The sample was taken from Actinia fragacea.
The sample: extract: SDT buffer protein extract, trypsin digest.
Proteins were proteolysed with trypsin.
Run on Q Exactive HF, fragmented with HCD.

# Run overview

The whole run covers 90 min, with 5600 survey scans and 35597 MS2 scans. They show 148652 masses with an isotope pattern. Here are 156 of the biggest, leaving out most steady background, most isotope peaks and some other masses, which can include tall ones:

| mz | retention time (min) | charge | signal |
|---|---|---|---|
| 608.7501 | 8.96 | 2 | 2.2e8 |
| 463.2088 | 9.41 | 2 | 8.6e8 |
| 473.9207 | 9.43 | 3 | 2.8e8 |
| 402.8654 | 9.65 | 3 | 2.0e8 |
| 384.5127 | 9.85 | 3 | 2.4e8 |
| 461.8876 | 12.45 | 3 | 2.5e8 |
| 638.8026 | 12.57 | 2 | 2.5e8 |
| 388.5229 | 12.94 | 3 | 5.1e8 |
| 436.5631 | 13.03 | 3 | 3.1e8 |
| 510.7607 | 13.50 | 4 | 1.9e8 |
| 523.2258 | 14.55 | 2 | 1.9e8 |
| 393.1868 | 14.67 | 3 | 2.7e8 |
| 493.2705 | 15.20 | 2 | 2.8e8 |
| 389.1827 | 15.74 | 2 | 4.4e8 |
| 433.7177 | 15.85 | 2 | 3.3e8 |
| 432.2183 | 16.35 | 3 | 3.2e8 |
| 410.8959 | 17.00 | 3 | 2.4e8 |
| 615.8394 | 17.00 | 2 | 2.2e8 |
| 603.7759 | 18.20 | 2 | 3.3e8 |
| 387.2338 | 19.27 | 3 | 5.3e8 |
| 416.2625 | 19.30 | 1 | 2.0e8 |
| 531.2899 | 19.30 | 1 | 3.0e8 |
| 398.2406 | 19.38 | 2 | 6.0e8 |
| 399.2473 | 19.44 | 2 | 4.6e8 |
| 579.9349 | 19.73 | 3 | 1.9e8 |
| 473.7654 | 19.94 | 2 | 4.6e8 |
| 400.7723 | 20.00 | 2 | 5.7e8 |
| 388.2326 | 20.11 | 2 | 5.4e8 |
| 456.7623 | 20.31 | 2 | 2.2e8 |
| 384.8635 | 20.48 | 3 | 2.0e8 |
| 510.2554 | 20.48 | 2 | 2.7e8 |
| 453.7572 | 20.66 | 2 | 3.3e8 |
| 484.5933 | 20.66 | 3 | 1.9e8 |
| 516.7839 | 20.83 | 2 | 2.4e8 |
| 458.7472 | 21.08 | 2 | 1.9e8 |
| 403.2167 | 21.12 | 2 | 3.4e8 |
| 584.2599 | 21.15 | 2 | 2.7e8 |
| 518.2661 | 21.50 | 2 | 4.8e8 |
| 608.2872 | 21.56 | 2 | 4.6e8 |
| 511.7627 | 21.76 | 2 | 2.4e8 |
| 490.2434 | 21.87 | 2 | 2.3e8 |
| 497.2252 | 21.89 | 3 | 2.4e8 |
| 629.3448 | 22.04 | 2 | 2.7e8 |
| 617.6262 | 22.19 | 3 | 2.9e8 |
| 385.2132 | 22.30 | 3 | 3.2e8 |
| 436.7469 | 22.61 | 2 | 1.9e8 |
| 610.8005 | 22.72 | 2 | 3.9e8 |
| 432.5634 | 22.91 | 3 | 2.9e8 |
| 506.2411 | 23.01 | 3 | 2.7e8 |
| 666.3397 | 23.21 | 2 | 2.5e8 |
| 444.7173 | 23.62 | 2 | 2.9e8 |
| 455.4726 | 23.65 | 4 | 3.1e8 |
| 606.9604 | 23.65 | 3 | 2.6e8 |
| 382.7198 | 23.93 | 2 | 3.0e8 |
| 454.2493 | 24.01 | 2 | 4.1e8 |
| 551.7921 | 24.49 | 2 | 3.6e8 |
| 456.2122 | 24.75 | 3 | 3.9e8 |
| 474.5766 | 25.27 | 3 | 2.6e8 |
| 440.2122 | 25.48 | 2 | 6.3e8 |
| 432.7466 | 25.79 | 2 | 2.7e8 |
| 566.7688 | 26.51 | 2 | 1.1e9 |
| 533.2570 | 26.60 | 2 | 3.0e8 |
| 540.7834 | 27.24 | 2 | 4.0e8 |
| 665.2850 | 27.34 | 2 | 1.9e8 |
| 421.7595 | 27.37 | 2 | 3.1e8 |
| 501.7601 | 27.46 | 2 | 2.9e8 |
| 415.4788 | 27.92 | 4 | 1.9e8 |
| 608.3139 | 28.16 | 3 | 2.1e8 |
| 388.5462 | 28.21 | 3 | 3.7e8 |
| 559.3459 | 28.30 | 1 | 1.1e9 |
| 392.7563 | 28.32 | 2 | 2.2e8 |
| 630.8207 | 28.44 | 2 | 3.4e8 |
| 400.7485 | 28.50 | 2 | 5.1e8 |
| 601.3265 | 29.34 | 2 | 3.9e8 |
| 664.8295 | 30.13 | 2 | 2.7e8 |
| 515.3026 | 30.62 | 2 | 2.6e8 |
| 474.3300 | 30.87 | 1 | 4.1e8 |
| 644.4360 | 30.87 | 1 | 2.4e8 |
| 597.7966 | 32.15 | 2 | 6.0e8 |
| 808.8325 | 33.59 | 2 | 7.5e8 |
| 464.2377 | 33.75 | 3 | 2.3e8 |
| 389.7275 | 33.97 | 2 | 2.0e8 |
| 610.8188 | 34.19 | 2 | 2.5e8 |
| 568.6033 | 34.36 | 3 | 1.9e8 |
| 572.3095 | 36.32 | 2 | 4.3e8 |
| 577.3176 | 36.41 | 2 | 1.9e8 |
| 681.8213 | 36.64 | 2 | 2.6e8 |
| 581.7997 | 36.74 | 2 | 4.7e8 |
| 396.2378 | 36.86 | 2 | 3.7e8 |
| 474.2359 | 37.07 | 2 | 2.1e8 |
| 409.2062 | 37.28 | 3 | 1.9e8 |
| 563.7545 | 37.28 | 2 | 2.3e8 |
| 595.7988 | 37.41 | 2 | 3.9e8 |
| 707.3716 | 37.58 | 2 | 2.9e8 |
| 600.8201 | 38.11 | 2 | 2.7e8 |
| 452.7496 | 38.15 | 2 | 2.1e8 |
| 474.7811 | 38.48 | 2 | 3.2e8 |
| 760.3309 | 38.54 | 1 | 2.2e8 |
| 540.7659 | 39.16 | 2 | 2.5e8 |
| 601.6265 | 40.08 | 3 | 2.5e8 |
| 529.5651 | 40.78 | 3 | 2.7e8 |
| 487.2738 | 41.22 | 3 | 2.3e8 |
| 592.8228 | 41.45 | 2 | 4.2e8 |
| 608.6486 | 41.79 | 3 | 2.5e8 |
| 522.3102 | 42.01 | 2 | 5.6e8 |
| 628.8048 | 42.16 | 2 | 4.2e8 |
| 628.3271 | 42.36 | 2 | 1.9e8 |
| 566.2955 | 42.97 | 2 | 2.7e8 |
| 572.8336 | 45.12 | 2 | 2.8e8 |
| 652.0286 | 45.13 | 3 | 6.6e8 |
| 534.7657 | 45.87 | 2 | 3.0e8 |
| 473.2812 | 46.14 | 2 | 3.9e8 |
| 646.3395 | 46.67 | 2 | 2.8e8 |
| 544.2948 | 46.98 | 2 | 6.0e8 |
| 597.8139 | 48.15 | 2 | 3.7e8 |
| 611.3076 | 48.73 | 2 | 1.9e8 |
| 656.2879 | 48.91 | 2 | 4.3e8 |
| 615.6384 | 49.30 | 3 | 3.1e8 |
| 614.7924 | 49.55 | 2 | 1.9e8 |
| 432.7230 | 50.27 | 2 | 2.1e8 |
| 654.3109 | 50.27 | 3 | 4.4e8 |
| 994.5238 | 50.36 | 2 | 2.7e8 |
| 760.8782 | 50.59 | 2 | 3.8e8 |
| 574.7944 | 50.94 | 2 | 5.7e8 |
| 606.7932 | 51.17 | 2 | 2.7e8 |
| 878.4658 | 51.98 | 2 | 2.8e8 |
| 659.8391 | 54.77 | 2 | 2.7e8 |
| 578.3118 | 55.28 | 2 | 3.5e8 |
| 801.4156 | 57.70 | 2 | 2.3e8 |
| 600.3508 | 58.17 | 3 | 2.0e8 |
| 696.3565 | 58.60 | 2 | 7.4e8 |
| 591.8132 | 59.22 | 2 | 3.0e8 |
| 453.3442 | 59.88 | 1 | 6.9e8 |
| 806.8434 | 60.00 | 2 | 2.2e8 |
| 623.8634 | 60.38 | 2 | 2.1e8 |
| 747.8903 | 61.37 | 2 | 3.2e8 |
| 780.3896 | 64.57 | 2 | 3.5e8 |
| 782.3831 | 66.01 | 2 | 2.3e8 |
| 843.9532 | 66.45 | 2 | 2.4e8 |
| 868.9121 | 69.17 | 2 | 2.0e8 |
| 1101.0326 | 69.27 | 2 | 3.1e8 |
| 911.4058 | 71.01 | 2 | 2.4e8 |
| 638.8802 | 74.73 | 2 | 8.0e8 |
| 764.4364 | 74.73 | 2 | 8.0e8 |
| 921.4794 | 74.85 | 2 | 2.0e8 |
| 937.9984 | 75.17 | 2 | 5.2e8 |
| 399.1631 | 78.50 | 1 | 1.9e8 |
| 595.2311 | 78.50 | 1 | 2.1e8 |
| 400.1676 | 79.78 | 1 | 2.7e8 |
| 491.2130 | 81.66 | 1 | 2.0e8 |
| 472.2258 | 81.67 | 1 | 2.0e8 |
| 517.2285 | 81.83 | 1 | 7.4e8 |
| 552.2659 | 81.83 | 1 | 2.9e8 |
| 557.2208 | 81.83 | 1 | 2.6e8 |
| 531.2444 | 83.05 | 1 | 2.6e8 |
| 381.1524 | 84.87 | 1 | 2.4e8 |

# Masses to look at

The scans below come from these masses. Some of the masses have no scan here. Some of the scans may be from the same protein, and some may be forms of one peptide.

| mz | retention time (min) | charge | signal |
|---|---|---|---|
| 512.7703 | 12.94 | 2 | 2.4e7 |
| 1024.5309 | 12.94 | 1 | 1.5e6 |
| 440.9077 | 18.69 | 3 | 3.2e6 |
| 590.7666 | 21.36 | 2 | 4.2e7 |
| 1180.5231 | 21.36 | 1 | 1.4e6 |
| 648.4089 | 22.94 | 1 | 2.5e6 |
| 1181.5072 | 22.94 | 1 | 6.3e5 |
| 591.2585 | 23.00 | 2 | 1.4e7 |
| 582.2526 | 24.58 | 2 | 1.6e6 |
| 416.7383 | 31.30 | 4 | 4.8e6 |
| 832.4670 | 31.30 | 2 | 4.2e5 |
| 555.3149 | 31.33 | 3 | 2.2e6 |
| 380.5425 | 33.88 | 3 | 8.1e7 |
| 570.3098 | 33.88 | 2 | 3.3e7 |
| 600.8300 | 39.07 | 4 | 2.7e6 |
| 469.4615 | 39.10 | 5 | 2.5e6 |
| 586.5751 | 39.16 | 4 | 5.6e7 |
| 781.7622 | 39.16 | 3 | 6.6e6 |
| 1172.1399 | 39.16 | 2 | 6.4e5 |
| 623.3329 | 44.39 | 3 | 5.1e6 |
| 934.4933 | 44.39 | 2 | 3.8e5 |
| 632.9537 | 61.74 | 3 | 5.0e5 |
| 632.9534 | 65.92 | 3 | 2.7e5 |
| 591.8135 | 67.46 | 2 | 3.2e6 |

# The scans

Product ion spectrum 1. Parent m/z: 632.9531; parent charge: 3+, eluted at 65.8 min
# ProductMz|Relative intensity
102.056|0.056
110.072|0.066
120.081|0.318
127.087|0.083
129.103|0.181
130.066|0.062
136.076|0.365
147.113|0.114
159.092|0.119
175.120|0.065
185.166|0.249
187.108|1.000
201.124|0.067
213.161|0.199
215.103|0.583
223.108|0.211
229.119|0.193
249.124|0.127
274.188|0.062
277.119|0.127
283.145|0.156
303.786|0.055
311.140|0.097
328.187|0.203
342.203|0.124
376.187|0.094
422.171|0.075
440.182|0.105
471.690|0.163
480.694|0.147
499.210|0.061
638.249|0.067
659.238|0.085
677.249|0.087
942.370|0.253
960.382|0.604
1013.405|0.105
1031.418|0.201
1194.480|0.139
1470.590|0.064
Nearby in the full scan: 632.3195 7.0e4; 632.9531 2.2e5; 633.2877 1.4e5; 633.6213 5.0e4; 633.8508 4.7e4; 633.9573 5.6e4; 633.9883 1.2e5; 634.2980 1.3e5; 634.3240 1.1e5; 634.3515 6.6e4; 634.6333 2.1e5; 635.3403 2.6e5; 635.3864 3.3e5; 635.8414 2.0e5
Possible identities: {"DVLVEFYAPWC(+57.02)GH(+15.99)C(+57.02)K": "about even, 60%", "DVIVEFYAPWC(+57.02)GH(+15.99)C(+57.02)K": "less likely, 10%"}
The I/L forms fit the peaks equally well.
Identified fragments for the first candidate: 147.113 y1 | 677.249 y5 | 960.382 y7 | 480.694 y7^2+ | 1031.418 y8 | 1194.480 y9 | 1470.590 y11 | 215.103 b2 | 328.187 b3 | 129.103 y1-H2O | 499.210 y4-H2O | 187.108 a2 | 185.166 internal-VL-CO | 201.124 internal-VE-CO | 213.161 internal-VL | 229.119 internal-VE | 249.124 internal-EF-CO | 277.119 internal-EF | 283.145 internal-FY-CO | 311.140 internal-FY | 342.203 internal-LVE | 376.187 internal-VEF | 422.171 internal-EFY-H2O | 440.182 internal-EFY | 102.056 imm(E) | 110.072 imm(H) | 120.081 imm(F) | 136.076 imm(Y) | 159.092 imm(W)

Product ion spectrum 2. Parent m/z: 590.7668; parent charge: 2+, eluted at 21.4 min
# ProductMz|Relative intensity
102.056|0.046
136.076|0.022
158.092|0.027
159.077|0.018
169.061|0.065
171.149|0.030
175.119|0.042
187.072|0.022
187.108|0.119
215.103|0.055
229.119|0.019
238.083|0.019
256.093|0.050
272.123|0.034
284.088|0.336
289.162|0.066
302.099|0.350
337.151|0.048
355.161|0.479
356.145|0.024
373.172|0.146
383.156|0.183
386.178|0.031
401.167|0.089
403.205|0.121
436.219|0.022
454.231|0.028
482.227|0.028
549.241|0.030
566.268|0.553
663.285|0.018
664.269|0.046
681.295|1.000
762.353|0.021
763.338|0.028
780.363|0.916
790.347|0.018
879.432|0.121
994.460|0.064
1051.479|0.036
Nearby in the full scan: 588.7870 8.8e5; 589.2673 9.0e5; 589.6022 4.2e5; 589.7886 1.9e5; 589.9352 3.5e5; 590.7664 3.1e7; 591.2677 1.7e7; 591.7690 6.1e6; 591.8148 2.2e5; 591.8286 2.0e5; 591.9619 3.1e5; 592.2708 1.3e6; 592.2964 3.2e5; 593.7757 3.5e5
Possible identities: {"EGDVVDYNGGR": "almost certain, 99%"}
Identified fragments: 175.119 y1 | 289.162 y3 | 403.205 y4 | 566.268 y5 | 681.295 y6 | 780.363 y7 | 879.432 y8 | 994.460 y9 | 1051.479 y10 | 187.072 b2 | 302.099 b3 | 401.167 b4 | 158.092 y1-NH3 | 386.178 y4-NH3 | 549.241 y5-NH3 | 663.285 y6-H2O | 664.269 y6-NH3 | 762.353 y7-H2O | 763.338 y7-NH3 | 169.061 b2-H2O | 284.088 b3-H2O | 383.156 b4-H2O | 482.227 b5-H2O | 102.056 a1 | 159.077 a2 | 373.172 a4 | 187.108 internal-DV-CO | 215.103 internal-DV | 272.123 internal-GDV | 136.076 imm(Y)

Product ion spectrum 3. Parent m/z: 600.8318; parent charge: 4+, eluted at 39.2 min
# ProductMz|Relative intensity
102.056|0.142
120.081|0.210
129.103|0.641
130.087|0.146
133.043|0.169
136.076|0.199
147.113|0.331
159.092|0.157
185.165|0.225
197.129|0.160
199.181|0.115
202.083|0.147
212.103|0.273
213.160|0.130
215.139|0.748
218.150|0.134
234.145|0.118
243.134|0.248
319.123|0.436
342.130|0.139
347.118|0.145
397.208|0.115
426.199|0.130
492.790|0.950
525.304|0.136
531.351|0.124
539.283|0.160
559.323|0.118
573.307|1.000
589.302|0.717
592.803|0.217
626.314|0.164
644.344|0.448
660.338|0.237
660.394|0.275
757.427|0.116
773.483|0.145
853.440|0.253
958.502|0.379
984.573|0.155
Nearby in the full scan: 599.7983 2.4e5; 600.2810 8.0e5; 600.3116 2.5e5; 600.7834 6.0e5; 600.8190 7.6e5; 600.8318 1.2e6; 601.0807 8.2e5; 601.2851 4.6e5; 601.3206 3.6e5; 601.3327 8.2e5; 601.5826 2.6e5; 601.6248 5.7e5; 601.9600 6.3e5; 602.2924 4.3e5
Possible identities: {"LK(+57.02)PHLLTQEVPEDWDAKPVK": "less likely, 25%", "LKPH(+57.02)LLTQEVPEDWDAKPVK": "less likely, 10%"}
Same sequence; the site is what is uncertain.
Identified fragments for the first candidate: 147.113 y1 | 958.502 y8 | 592.803 y10^2+ | 559.323 b9^2+ | 129.103 y1-H2O | 130.087 y1-NH3 | 102.056 imm(E) | 159.092 imm(W)

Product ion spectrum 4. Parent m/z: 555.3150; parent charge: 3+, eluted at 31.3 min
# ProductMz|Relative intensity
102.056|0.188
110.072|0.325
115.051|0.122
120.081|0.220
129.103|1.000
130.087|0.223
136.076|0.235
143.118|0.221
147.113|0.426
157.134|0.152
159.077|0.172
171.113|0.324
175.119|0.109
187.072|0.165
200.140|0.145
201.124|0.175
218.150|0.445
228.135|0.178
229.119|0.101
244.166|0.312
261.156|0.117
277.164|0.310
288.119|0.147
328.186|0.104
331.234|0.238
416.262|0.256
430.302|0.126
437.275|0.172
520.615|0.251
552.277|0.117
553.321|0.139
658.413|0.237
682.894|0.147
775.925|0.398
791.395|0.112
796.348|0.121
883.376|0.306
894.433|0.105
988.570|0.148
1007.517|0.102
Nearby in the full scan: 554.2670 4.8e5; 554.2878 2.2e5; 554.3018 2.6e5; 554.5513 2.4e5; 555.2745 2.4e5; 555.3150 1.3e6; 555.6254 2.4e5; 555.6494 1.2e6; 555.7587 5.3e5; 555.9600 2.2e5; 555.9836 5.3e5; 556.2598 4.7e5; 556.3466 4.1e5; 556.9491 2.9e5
Possible identities: {"LGETFKDSKDIVIAK": "almost certain, 99%"}
Identified fragments: 147.113 y1 | 218.150 y2 | 331.234 y3 | 430.302 y4 | 658.413 y6 | 437.275 y8^2+ | 988.570 y9 | 682.894 y12^2+ | 775.925 y14^2+ | 171.113 b2 | 791.395 b7 | 129.103 y1-H2O | 130.087 y1-NH3 | 200.140 y2-H2O | 201.124 y2-NH3 | 552.277 b10-H2O^2+ | 143.118 a2 | 159.077 internal-GE-CO | 187.072 internal-GE | 229.119 internal-DI | 288.119 internal-GET | 328.186 internal-DIV | 102.056 imm(E) | 120.081 imm(F)

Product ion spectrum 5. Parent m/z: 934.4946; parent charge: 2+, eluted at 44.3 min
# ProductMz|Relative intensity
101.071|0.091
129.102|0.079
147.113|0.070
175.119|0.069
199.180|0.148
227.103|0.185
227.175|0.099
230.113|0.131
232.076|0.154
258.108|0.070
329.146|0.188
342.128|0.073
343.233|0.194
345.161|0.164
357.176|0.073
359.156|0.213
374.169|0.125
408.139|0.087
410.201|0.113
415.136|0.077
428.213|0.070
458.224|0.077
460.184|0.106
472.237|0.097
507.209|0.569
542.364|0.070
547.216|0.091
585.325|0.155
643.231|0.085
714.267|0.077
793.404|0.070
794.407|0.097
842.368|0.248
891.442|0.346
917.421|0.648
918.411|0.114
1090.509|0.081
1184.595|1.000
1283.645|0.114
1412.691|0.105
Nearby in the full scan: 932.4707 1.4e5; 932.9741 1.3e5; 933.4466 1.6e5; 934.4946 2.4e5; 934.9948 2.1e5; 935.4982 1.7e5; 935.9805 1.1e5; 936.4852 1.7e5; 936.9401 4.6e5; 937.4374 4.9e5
Possible identities: {"LLTQEVPEDWDAKPVK": "highly likely, 90%"}
Identified fragments: 147.113 y1 | 343.233 y3 | 542.364 y5 | 1184.595 y10 | 1283.645 y11 | 1412.691 y12 | 227.175 b2 | 585.325 b5 | 129.102 y1-H2O | 199.180 a2 | 342.128 internal-PED | 357.176 internal-QEV | 359.156 internal-TQE | 458.224 internal-TQEV | 472.237 internal-LTQE | 643.231 internal-PEDWD | 714.267 internal-PEDWDA | 101.071 imm(Q)

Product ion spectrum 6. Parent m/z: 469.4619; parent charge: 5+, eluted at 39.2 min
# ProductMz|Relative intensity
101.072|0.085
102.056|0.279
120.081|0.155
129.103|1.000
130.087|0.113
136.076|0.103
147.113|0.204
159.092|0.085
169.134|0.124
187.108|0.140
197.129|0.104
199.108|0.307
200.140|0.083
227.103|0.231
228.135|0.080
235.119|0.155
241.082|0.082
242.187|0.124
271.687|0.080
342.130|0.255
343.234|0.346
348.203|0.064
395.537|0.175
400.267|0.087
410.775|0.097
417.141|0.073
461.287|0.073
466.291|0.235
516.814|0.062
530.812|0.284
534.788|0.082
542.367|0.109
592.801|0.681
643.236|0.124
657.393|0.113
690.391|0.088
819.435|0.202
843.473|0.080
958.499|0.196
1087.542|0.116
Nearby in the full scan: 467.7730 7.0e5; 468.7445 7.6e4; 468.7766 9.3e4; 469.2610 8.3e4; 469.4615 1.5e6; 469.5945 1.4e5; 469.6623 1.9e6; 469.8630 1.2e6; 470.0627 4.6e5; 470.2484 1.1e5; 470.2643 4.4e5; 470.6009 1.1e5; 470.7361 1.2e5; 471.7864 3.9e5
Against scan 5, this peptide measures about 475.30 Da heavier. The peaks in common include scan 5's y1, y3 and y5.
Possible identities: {"LKPHLLTQEVPEDWDAKPVK": "almost certain, 99%"}
Identified fragments: 147.113 y1 | 343.234 y3 | 542.367 y5 | 271.687 y5^2+ | 657.393 y6 | 843.473 y7 | 958.499 y8 | 1087.542 y9 | 592.801 y10^2+ | 395.537 y10^3+ | 242.187 b2 | 466.291 b8^2+ | 530.812 b9^2+ | 129.103 y1-H2O | 130.087 y1-NH3 | 169.134 internal-VP-CO | 197.129 internal-VP | 199.108 internal-PE-CO | 200.140 internal-AK | 227.103 internal-PE | 235.119 internal-PH | 342.130 internal-PED | 348.203 internal-PHL | 417.141 internal-DWD | 461.287 internal-PHLL | 643.236 internal-PEDWD | 690.391 internal-PHLLTQ | 101.072 imm(Q) | 102.056 imm(E) | 159.092 imm(W)

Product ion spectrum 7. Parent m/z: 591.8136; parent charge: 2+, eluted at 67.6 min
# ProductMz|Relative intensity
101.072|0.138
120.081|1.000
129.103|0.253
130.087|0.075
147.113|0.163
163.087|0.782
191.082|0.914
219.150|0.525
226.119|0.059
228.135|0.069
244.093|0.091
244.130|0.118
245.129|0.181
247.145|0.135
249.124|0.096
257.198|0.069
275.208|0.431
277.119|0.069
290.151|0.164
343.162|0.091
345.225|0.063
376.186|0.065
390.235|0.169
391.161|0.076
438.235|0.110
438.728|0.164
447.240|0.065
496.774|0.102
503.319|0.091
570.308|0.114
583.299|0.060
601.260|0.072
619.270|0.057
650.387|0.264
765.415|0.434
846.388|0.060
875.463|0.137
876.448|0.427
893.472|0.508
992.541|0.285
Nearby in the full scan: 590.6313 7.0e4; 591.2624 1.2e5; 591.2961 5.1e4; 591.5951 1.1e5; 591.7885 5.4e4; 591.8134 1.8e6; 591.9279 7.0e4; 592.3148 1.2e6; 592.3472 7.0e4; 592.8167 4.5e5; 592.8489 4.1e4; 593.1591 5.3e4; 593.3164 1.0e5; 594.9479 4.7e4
Possible identities: {"(+43.01)-FVQDFLDKK": "highly likely, 85%"}
Identified fragments: 147.113 y1 | 275.208 y2 | 390.235 y3 | 503.319 y4 | 650.387 y5 | 765.415 y6 | 893.472 y7 | 447.240 y7^2+ | 992.541 y8 | 496.774 y8^2+ | 191.082 b1 | 290.151 b2 | 129.103 y1-H2O | 130.087 y1-NH3 | 257.198 y2-H2O | 875.463 y7-H2O | 876.448 y7-NH3 | 438.235 y7-H2O^2+ | 438.728 y7-NH3^2+ | 163.087 a1 | 583.299 precursor-NH3^2+ | 228.135 internal-VQ | 244.093 internal-QD | 244.130 internal-DK | 343.162 internal-VQD | 376.186 internal-DFL | 391.161 internal-QDF | 101.072 imm(Q) | 120.081 imm(F)

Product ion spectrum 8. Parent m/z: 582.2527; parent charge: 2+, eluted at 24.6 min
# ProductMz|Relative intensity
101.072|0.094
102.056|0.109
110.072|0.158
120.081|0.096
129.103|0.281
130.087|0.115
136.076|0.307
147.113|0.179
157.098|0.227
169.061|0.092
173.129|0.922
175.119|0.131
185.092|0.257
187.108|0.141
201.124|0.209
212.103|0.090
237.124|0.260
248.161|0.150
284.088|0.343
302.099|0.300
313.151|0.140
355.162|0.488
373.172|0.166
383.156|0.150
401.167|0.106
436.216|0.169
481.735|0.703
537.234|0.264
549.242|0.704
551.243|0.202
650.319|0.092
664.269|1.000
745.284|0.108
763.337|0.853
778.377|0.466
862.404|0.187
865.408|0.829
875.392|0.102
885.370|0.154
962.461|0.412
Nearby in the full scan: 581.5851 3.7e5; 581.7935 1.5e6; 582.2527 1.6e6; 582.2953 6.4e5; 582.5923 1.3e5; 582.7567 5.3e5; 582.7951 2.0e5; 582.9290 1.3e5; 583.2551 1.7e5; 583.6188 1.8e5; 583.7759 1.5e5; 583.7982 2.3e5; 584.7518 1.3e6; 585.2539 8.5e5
Relative to scan 2, the neutral mass is about 17.03 Da lighter. Shared peaks include scan 2's b3, b4 and y1. Moved by the same mass: that scan's y5 to 549.242, y6 to 664.269, y7 to 763.337, y8 to 862.404.
Possible identities: {"EGDVVDYN(-17.03)GGR": "more likely than not, 70%"}
Identified fragments: 175.119 y1 | 549.242 y5 | 664.269 y6 | 763.337 y7 | 862.404 y8 | 302.099 b3 | 401.167 b4 | 169.061 b2-H2O | 284.088 b3-H2O | 383.156 b4-H2O | 102.056 a1 | 373.172 a4 | 136.076 imm(Y)

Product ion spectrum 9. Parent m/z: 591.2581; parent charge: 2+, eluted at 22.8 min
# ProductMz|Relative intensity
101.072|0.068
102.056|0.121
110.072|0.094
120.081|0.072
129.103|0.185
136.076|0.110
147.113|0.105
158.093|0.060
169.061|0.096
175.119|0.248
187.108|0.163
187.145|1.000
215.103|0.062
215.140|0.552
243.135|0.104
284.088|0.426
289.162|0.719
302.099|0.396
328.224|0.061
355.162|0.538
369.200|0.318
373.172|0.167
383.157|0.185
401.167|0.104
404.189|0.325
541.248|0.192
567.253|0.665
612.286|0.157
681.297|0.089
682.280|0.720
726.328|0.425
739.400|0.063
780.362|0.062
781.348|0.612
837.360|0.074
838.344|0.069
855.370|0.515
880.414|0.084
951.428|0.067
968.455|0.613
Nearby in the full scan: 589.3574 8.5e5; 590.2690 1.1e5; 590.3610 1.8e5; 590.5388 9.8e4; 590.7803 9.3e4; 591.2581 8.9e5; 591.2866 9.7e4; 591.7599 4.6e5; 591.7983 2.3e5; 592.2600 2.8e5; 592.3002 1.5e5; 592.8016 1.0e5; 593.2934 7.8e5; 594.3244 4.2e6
Relative to scan 2, this peptide measures about 0.98 Da heavier. Shared peaks include that scan's b3, b4, y1 and y3. Moved by the same mass: that scan's y4 to 404.189, y5 to 567.253, y6 to 682.280, y7 to 781.348, y8 to 880.414.
Possible identities: {"EGDVVDYN(+0.98)GGR": "almost certain, 99%"}
Identified fragments: 175.119 y1 | 289.162 y3 | 404.189 y4 | 567.253 y5 | 682.280 y6 | 781.348 y7 | 880.414 y8 | 302.099 b3 | 401.167 b4 | 158.093 y1-NH3 | 169.061 b2-H2O | 284.088 b3-H2O | 383.157 b4-H2O | 102.056 a1 | 373.172 a4 | 187.108 internal-DV-CO | 215.103 internal-DV | 136.076 imm(Y)

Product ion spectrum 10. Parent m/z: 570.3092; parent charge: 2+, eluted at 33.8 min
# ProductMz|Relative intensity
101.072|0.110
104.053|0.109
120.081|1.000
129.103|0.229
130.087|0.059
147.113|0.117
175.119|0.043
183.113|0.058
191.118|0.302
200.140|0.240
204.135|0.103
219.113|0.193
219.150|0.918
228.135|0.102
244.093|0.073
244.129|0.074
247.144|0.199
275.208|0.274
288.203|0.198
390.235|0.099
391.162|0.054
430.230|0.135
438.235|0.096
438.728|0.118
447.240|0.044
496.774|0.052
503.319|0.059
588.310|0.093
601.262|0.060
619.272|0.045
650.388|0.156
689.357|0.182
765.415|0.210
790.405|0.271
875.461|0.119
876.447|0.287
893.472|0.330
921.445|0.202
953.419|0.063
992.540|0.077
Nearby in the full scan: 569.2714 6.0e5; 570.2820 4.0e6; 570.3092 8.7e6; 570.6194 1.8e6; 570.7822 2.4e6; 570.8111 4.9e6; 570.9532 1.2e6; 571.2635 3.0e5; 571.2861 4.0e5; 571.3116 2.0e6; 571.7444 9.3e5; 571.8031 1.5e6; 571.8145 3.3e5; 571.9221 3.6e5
Against scan 7, this peptide measures about 43.01 Da lighter. The peaks in common include that scan's y3, y4, y5, y6, y7, y7^2+, y8 and y8^2+. Shifted by that mass: scan 7's b2 to 247.144.
Possible identities: {"FVQDFLDKK": "almost certain, 99%"}
Identified fragments: 147.113 y1 | 275.208 y2 | 390.235 y3 | 503.319 y4 | 650.388 y5 | 765.415 y6 | 893.472 y7 | 447.240 y7^2+ | 992.540 y8 | 496.774 y8^2+ | 247.144 b2 | 129.103 y1-H2O | 130.087 y1-NH3 | 875.461 y7-H2O | 876.447 y7-NH3 | 438.235 y7-H2O^2+ | 438.728 y7-NH3^2+ | 219.150 a2 | 200.140 internal-VQ-CO | 228.135 internal-VQ | 244.093 internal-QD | 244.129 internal-DK | 391.162 internal-QDF | 101.072 imm(Q) | 120.081 imm(F)

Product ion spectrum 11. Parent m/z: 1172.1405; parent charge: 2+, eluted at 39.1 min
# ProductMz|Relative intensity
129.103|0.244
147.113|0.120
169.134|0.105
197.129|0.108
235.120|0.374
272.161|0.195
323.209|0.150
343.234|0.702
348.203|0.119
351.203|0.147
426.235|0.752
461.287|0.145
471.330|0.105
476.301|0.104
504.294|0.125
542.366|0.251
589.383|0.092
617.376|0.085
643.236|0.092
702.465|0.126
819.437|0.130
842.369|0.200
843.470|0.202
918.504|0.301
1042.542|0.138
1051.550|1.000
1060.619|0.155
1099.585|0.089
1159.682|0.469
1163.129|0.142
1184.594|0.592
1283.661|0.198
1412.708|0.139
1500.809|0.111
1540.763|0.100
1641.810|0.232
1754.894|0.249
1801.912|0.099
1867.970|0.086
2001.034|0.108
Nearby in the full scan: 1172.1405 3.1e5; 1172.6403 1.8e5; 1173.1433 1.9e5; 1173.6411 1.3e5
The same neutral mass as scan 6, at another charge and at about the same time. The peaks in common include scan 6's y1, y3, y5 and y7.
Possible identities: {"LKPHLLTQEVPEDWDAKPVK": "almost certain, 99%"}
Identified fragments: 147.113 y1 | 343.234 y3 | 471.330 y4 | 542.366 y5 | 843.470 y7 | 1184.594 y10 | 1283.661 y11 | 1412.708 y12 | 1540.763 y13 | 1641.810 y14 | 1754.894 y15 | 1867.970 y16 | 1051.550 y18^2+ | 476.301 b4 | 589.383 b5 | 702.465 b6 | 1060.619 b9 | 1159.682 b10 | 1500.809 b13 | 1801.912 b15 | 2001.034 b17 | 129.103 y1-H2O | 1042.542 y18-H2O^2+ | 1163.129 precursor-H2O^2+ | 169.134 internal-VP-CO | 197.129 internal-VP | 235.120 internal-PH | 348.203 internal-PHL | 461.287 internal-PHLL | 643.236 internal-PEDWD

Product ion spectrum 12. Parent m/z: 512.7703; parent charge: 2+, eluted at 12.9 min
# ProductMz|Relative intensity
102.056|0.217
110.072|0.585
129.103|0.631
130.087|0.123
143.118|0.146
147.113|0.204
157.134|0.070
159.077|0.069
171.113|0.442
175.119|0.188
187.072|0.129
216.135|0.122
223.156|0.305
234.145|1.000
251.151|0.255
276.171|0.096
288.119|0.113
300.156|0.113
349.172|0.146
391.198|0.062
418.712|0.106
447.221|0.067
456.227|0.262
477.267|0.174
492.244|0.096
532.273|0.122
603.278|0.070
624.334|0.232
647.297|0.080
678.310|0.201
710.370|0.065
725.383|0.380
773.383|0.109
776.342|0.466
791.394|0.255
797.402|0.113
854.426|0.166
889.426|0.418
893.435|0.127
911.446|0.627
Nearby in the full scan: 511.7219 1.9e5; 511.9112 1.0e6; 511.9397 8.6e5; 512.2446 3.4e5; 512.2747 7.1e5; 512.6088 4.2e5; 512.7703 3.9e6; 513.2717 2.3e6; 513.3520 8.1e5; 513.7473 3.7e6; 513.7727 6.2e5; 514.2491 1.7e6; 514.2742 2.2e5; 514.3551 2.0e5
Against scan 4, this peptide measures about 639.40 Da lighter. Recurring here: scan 4's b2, b7 and y1. Moved by the same mass, divided by the ion's charge: scan 4's y9 to 349.172 (y3 here), y14^2+ to 456.227 (y8^2+ here).
Possible identities: {"LGETFKDSK": "almost certain, 99%"}
Identified fragments: 147.113 y1 | 234.145 y2 | 349.172 y3 | 477.267 y4 | 624.334 y5 | 725.383 y6 | 854.426 y7 | 911.446 y8 | 456.227 y8^2+ | 171.113 b2 | 300.156 b3 | 791.394 b7 | 129.103 y1-H2O | 130.087 y1-NH3 | 216.135 y2-H2O | 418.712 y7-H2O^2+ | 893.435 y8-H2O | 447.221 y8-H2O^2+ | 773.383 b7-H2O | 143.118 a2 | 159.077 internal-GE-CO | 187.072 internal-GE | 276.171 internal-FK | 288.119 internal-GET | 391.198 internal-FKD | 492.244 internal-TFKD | 102.056 imm(E)
Looks chimeric with: HLEDEVER, charge 2, m/z 513.75; its peaks: 175.119 y1 | 251.151 b2 | 532.273 y4 | 647.297 y5 | 776.342 y6 | 889.426 y7

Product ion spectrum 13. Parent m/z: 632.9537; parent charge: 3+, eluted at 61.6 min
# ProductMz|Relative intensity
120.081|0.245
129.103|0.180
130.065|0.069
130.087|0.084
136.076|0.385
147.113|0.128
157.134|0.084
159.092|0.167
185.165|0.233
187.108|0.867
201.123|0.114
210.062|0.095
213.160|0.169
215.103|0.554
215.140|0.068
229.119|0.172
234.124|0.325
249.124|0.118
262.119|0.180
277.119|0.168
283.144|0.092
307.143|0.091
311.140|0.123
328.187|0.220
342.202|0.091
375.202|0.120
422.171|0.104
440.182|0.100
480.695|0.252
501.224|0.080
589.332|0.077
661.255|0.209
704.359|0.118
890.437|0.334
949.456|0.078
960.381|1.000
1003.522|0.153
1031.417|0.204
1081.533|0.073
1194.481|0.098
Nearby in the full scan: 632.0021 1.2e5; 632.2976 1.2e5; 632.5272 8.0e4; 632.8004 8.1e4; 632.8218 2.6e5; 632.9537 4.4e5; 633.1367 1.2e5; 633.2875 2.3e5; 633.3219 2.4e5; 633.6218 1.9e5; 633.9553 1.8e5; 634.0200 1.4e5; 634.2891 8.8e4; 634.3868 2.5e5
Possible identities: {"DVLVEFYAPW(+15.99)C(+57.02)GHC(+57.02)K": "about even, 45%", "DVLVEFYAP(+15.99)WC(+57.02)GHC(+57.02)K": "less likely, 25%", "DVIVEFYAP(+15.99)WC(+57.02)GHC(+57.02)K": "less likely, 5%"}
Identified fragments for the first candidate: 147.113 y1 | 307.143 y2 | 501.224 y4 | 661.255 y5 | 960.381 y7 | 480.695 y7^2+ | 1031.417 y8 | 1194.481 y9 | 215.103 b2 | 328.187 b3 | 129.103 y1-H2O | 130.087 y1-NH3 | 187.108 a2 | 185.165 internal-VL-CO | 201.123 internal-VE-CO | 213.160 internal-VL | 229.119 internal-VE | 249.124 internal-EF-CO | 277.119 internal-EF | 283.144 internal-FY-CO | 311.140 internal-FY | 342.202 internal-LVE | 422.171 internal-EFY-H2O | 440.182 internal-EFY | 120.081 imm(F) | 136.076 imm(Y) | 159.092 imm(W)

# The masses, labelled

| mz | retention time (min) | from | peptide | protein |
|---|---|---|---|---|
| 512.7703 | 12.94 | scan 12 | LGETFKDSK | Protein disulfide-isomerase (A0A6P8I2E5) |
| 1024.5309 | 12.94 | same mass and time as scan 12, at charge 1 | LGETFKDSK | Protein disulfide-isomerase (A0A6P8I2E5) |
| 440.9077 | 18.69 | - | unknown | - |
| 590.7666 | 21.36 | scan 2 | EGDVVDYNGGR | Protein disulfide-isomerase (A0A6P8I2E5) |
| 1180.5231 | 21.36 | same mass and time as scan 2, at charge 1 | EGDVVDYNGGR | Protein disulfide-isomerase (A0A6P8I2E5) |
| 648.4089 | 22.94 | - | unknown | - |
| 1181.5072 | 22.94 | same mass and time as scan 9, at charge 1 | EGDVVDYN(+0.98)GGR | Protein disulfide-isomerase (A0A6P8I2E5) |
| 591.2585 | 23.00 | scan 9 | EGDVVDYN(+0.98)GGR | Protein disulfide-isomerase (A0A6P8I2E5) |
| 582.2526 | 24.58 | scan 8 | EGDVVDYN(-17.03)GGR (uncertain) | Protein disulfide-isomerase (A0A6P8I2E5), if the peptide is right |
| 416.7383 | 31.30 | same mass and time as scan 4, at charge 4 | LGETFKDSKDIVIAK | Protein disulfide-isomerase (A0A6P8I2E5) |
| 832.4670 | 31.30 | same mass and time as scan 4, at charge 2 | LGETFKDSKDIVIAK | Protein disulfide-isomerase (A0A6P8I2E5) |
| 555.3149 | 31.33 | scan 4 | LGETFKDSKDIVIAK | Protein disulfide-isomerase (A0A6P8I2E5) |
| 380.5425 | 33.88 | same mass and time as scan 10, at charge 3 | FVQDFLDKK | Protein disulfide-isomerase (A0A6P8I2E5) |
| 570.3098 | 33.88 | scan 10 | FVQDFLDKK | Protein disulfide-isomerase (A0A6P8I2E5) |
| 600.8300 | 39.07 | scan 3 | LK(+57.02)PHLLTQEVPEDWDAKPVK (only a guess) | Protein disulfide-isomerase (A0A6P8I2E5), if the peptide is right |
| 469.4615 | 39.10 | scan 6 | LKPHLLTQEVPEDWDAKPVK | Protein disulfide-isomerase (A0A6P8I2E5) |
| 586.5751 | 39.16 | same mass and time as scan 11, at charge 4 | LKPHLLTQEVPEDWDAKPVK | Protein disulfide-isomerase (A0A6P8I2E5) |
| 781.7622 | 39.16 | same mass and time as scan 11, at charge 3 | LKPHLLTQEVPEDWDAKPVK | Protein disulfide-isomerase (A0A6P8I2E5) |
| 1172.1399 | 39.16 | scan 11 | LKPHLLTQEVPEDWDAKPVK | Protein disulfide-isomerase (A0A6P8I2E5) |
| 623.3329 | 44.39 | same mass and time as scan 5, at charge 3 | LLTQEVPEDWDAKPVK | Protein disulfide-isomerase (A0A6P8I2E5) |
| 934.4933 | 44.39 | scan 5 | LLTQEVPEDWDAKPVK | Protein disulfide-isomerase (A0A6P8I2E5) |
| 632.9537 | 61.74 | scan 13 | DVLVEFYAPW(+15.99)C(+57.02)GHC(+57.02)K (only a guess) | Protein disulfide-isomerase (A0A6P8I2E5), if the peptide is right |
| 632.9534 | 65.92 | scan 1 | DVLVEFYAPWC(+57.02)GH(+15.99)C(+57.02)K (uncertain) | Protein disulfide-isomerase (A0A6P8I2E5), if the peptide is right |
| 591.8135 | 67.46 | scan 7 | (+43.01)-FVQDFLDKK | Protein disulfide-isomerase (A0A6P8I2E5) |

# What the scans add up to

- Scans 2, 4, 5, 6, 7, 9, 10, 11 and 12: 6 peptides of Protein disulfide-isomerase (LOC116295368, A0A6P8I2E5, Actinia tenebrosa). These scans cover residues 339-367, 407-421 and 446-456 of its 517 residues. Scans 1, 3, 8 and 13 may belong here too.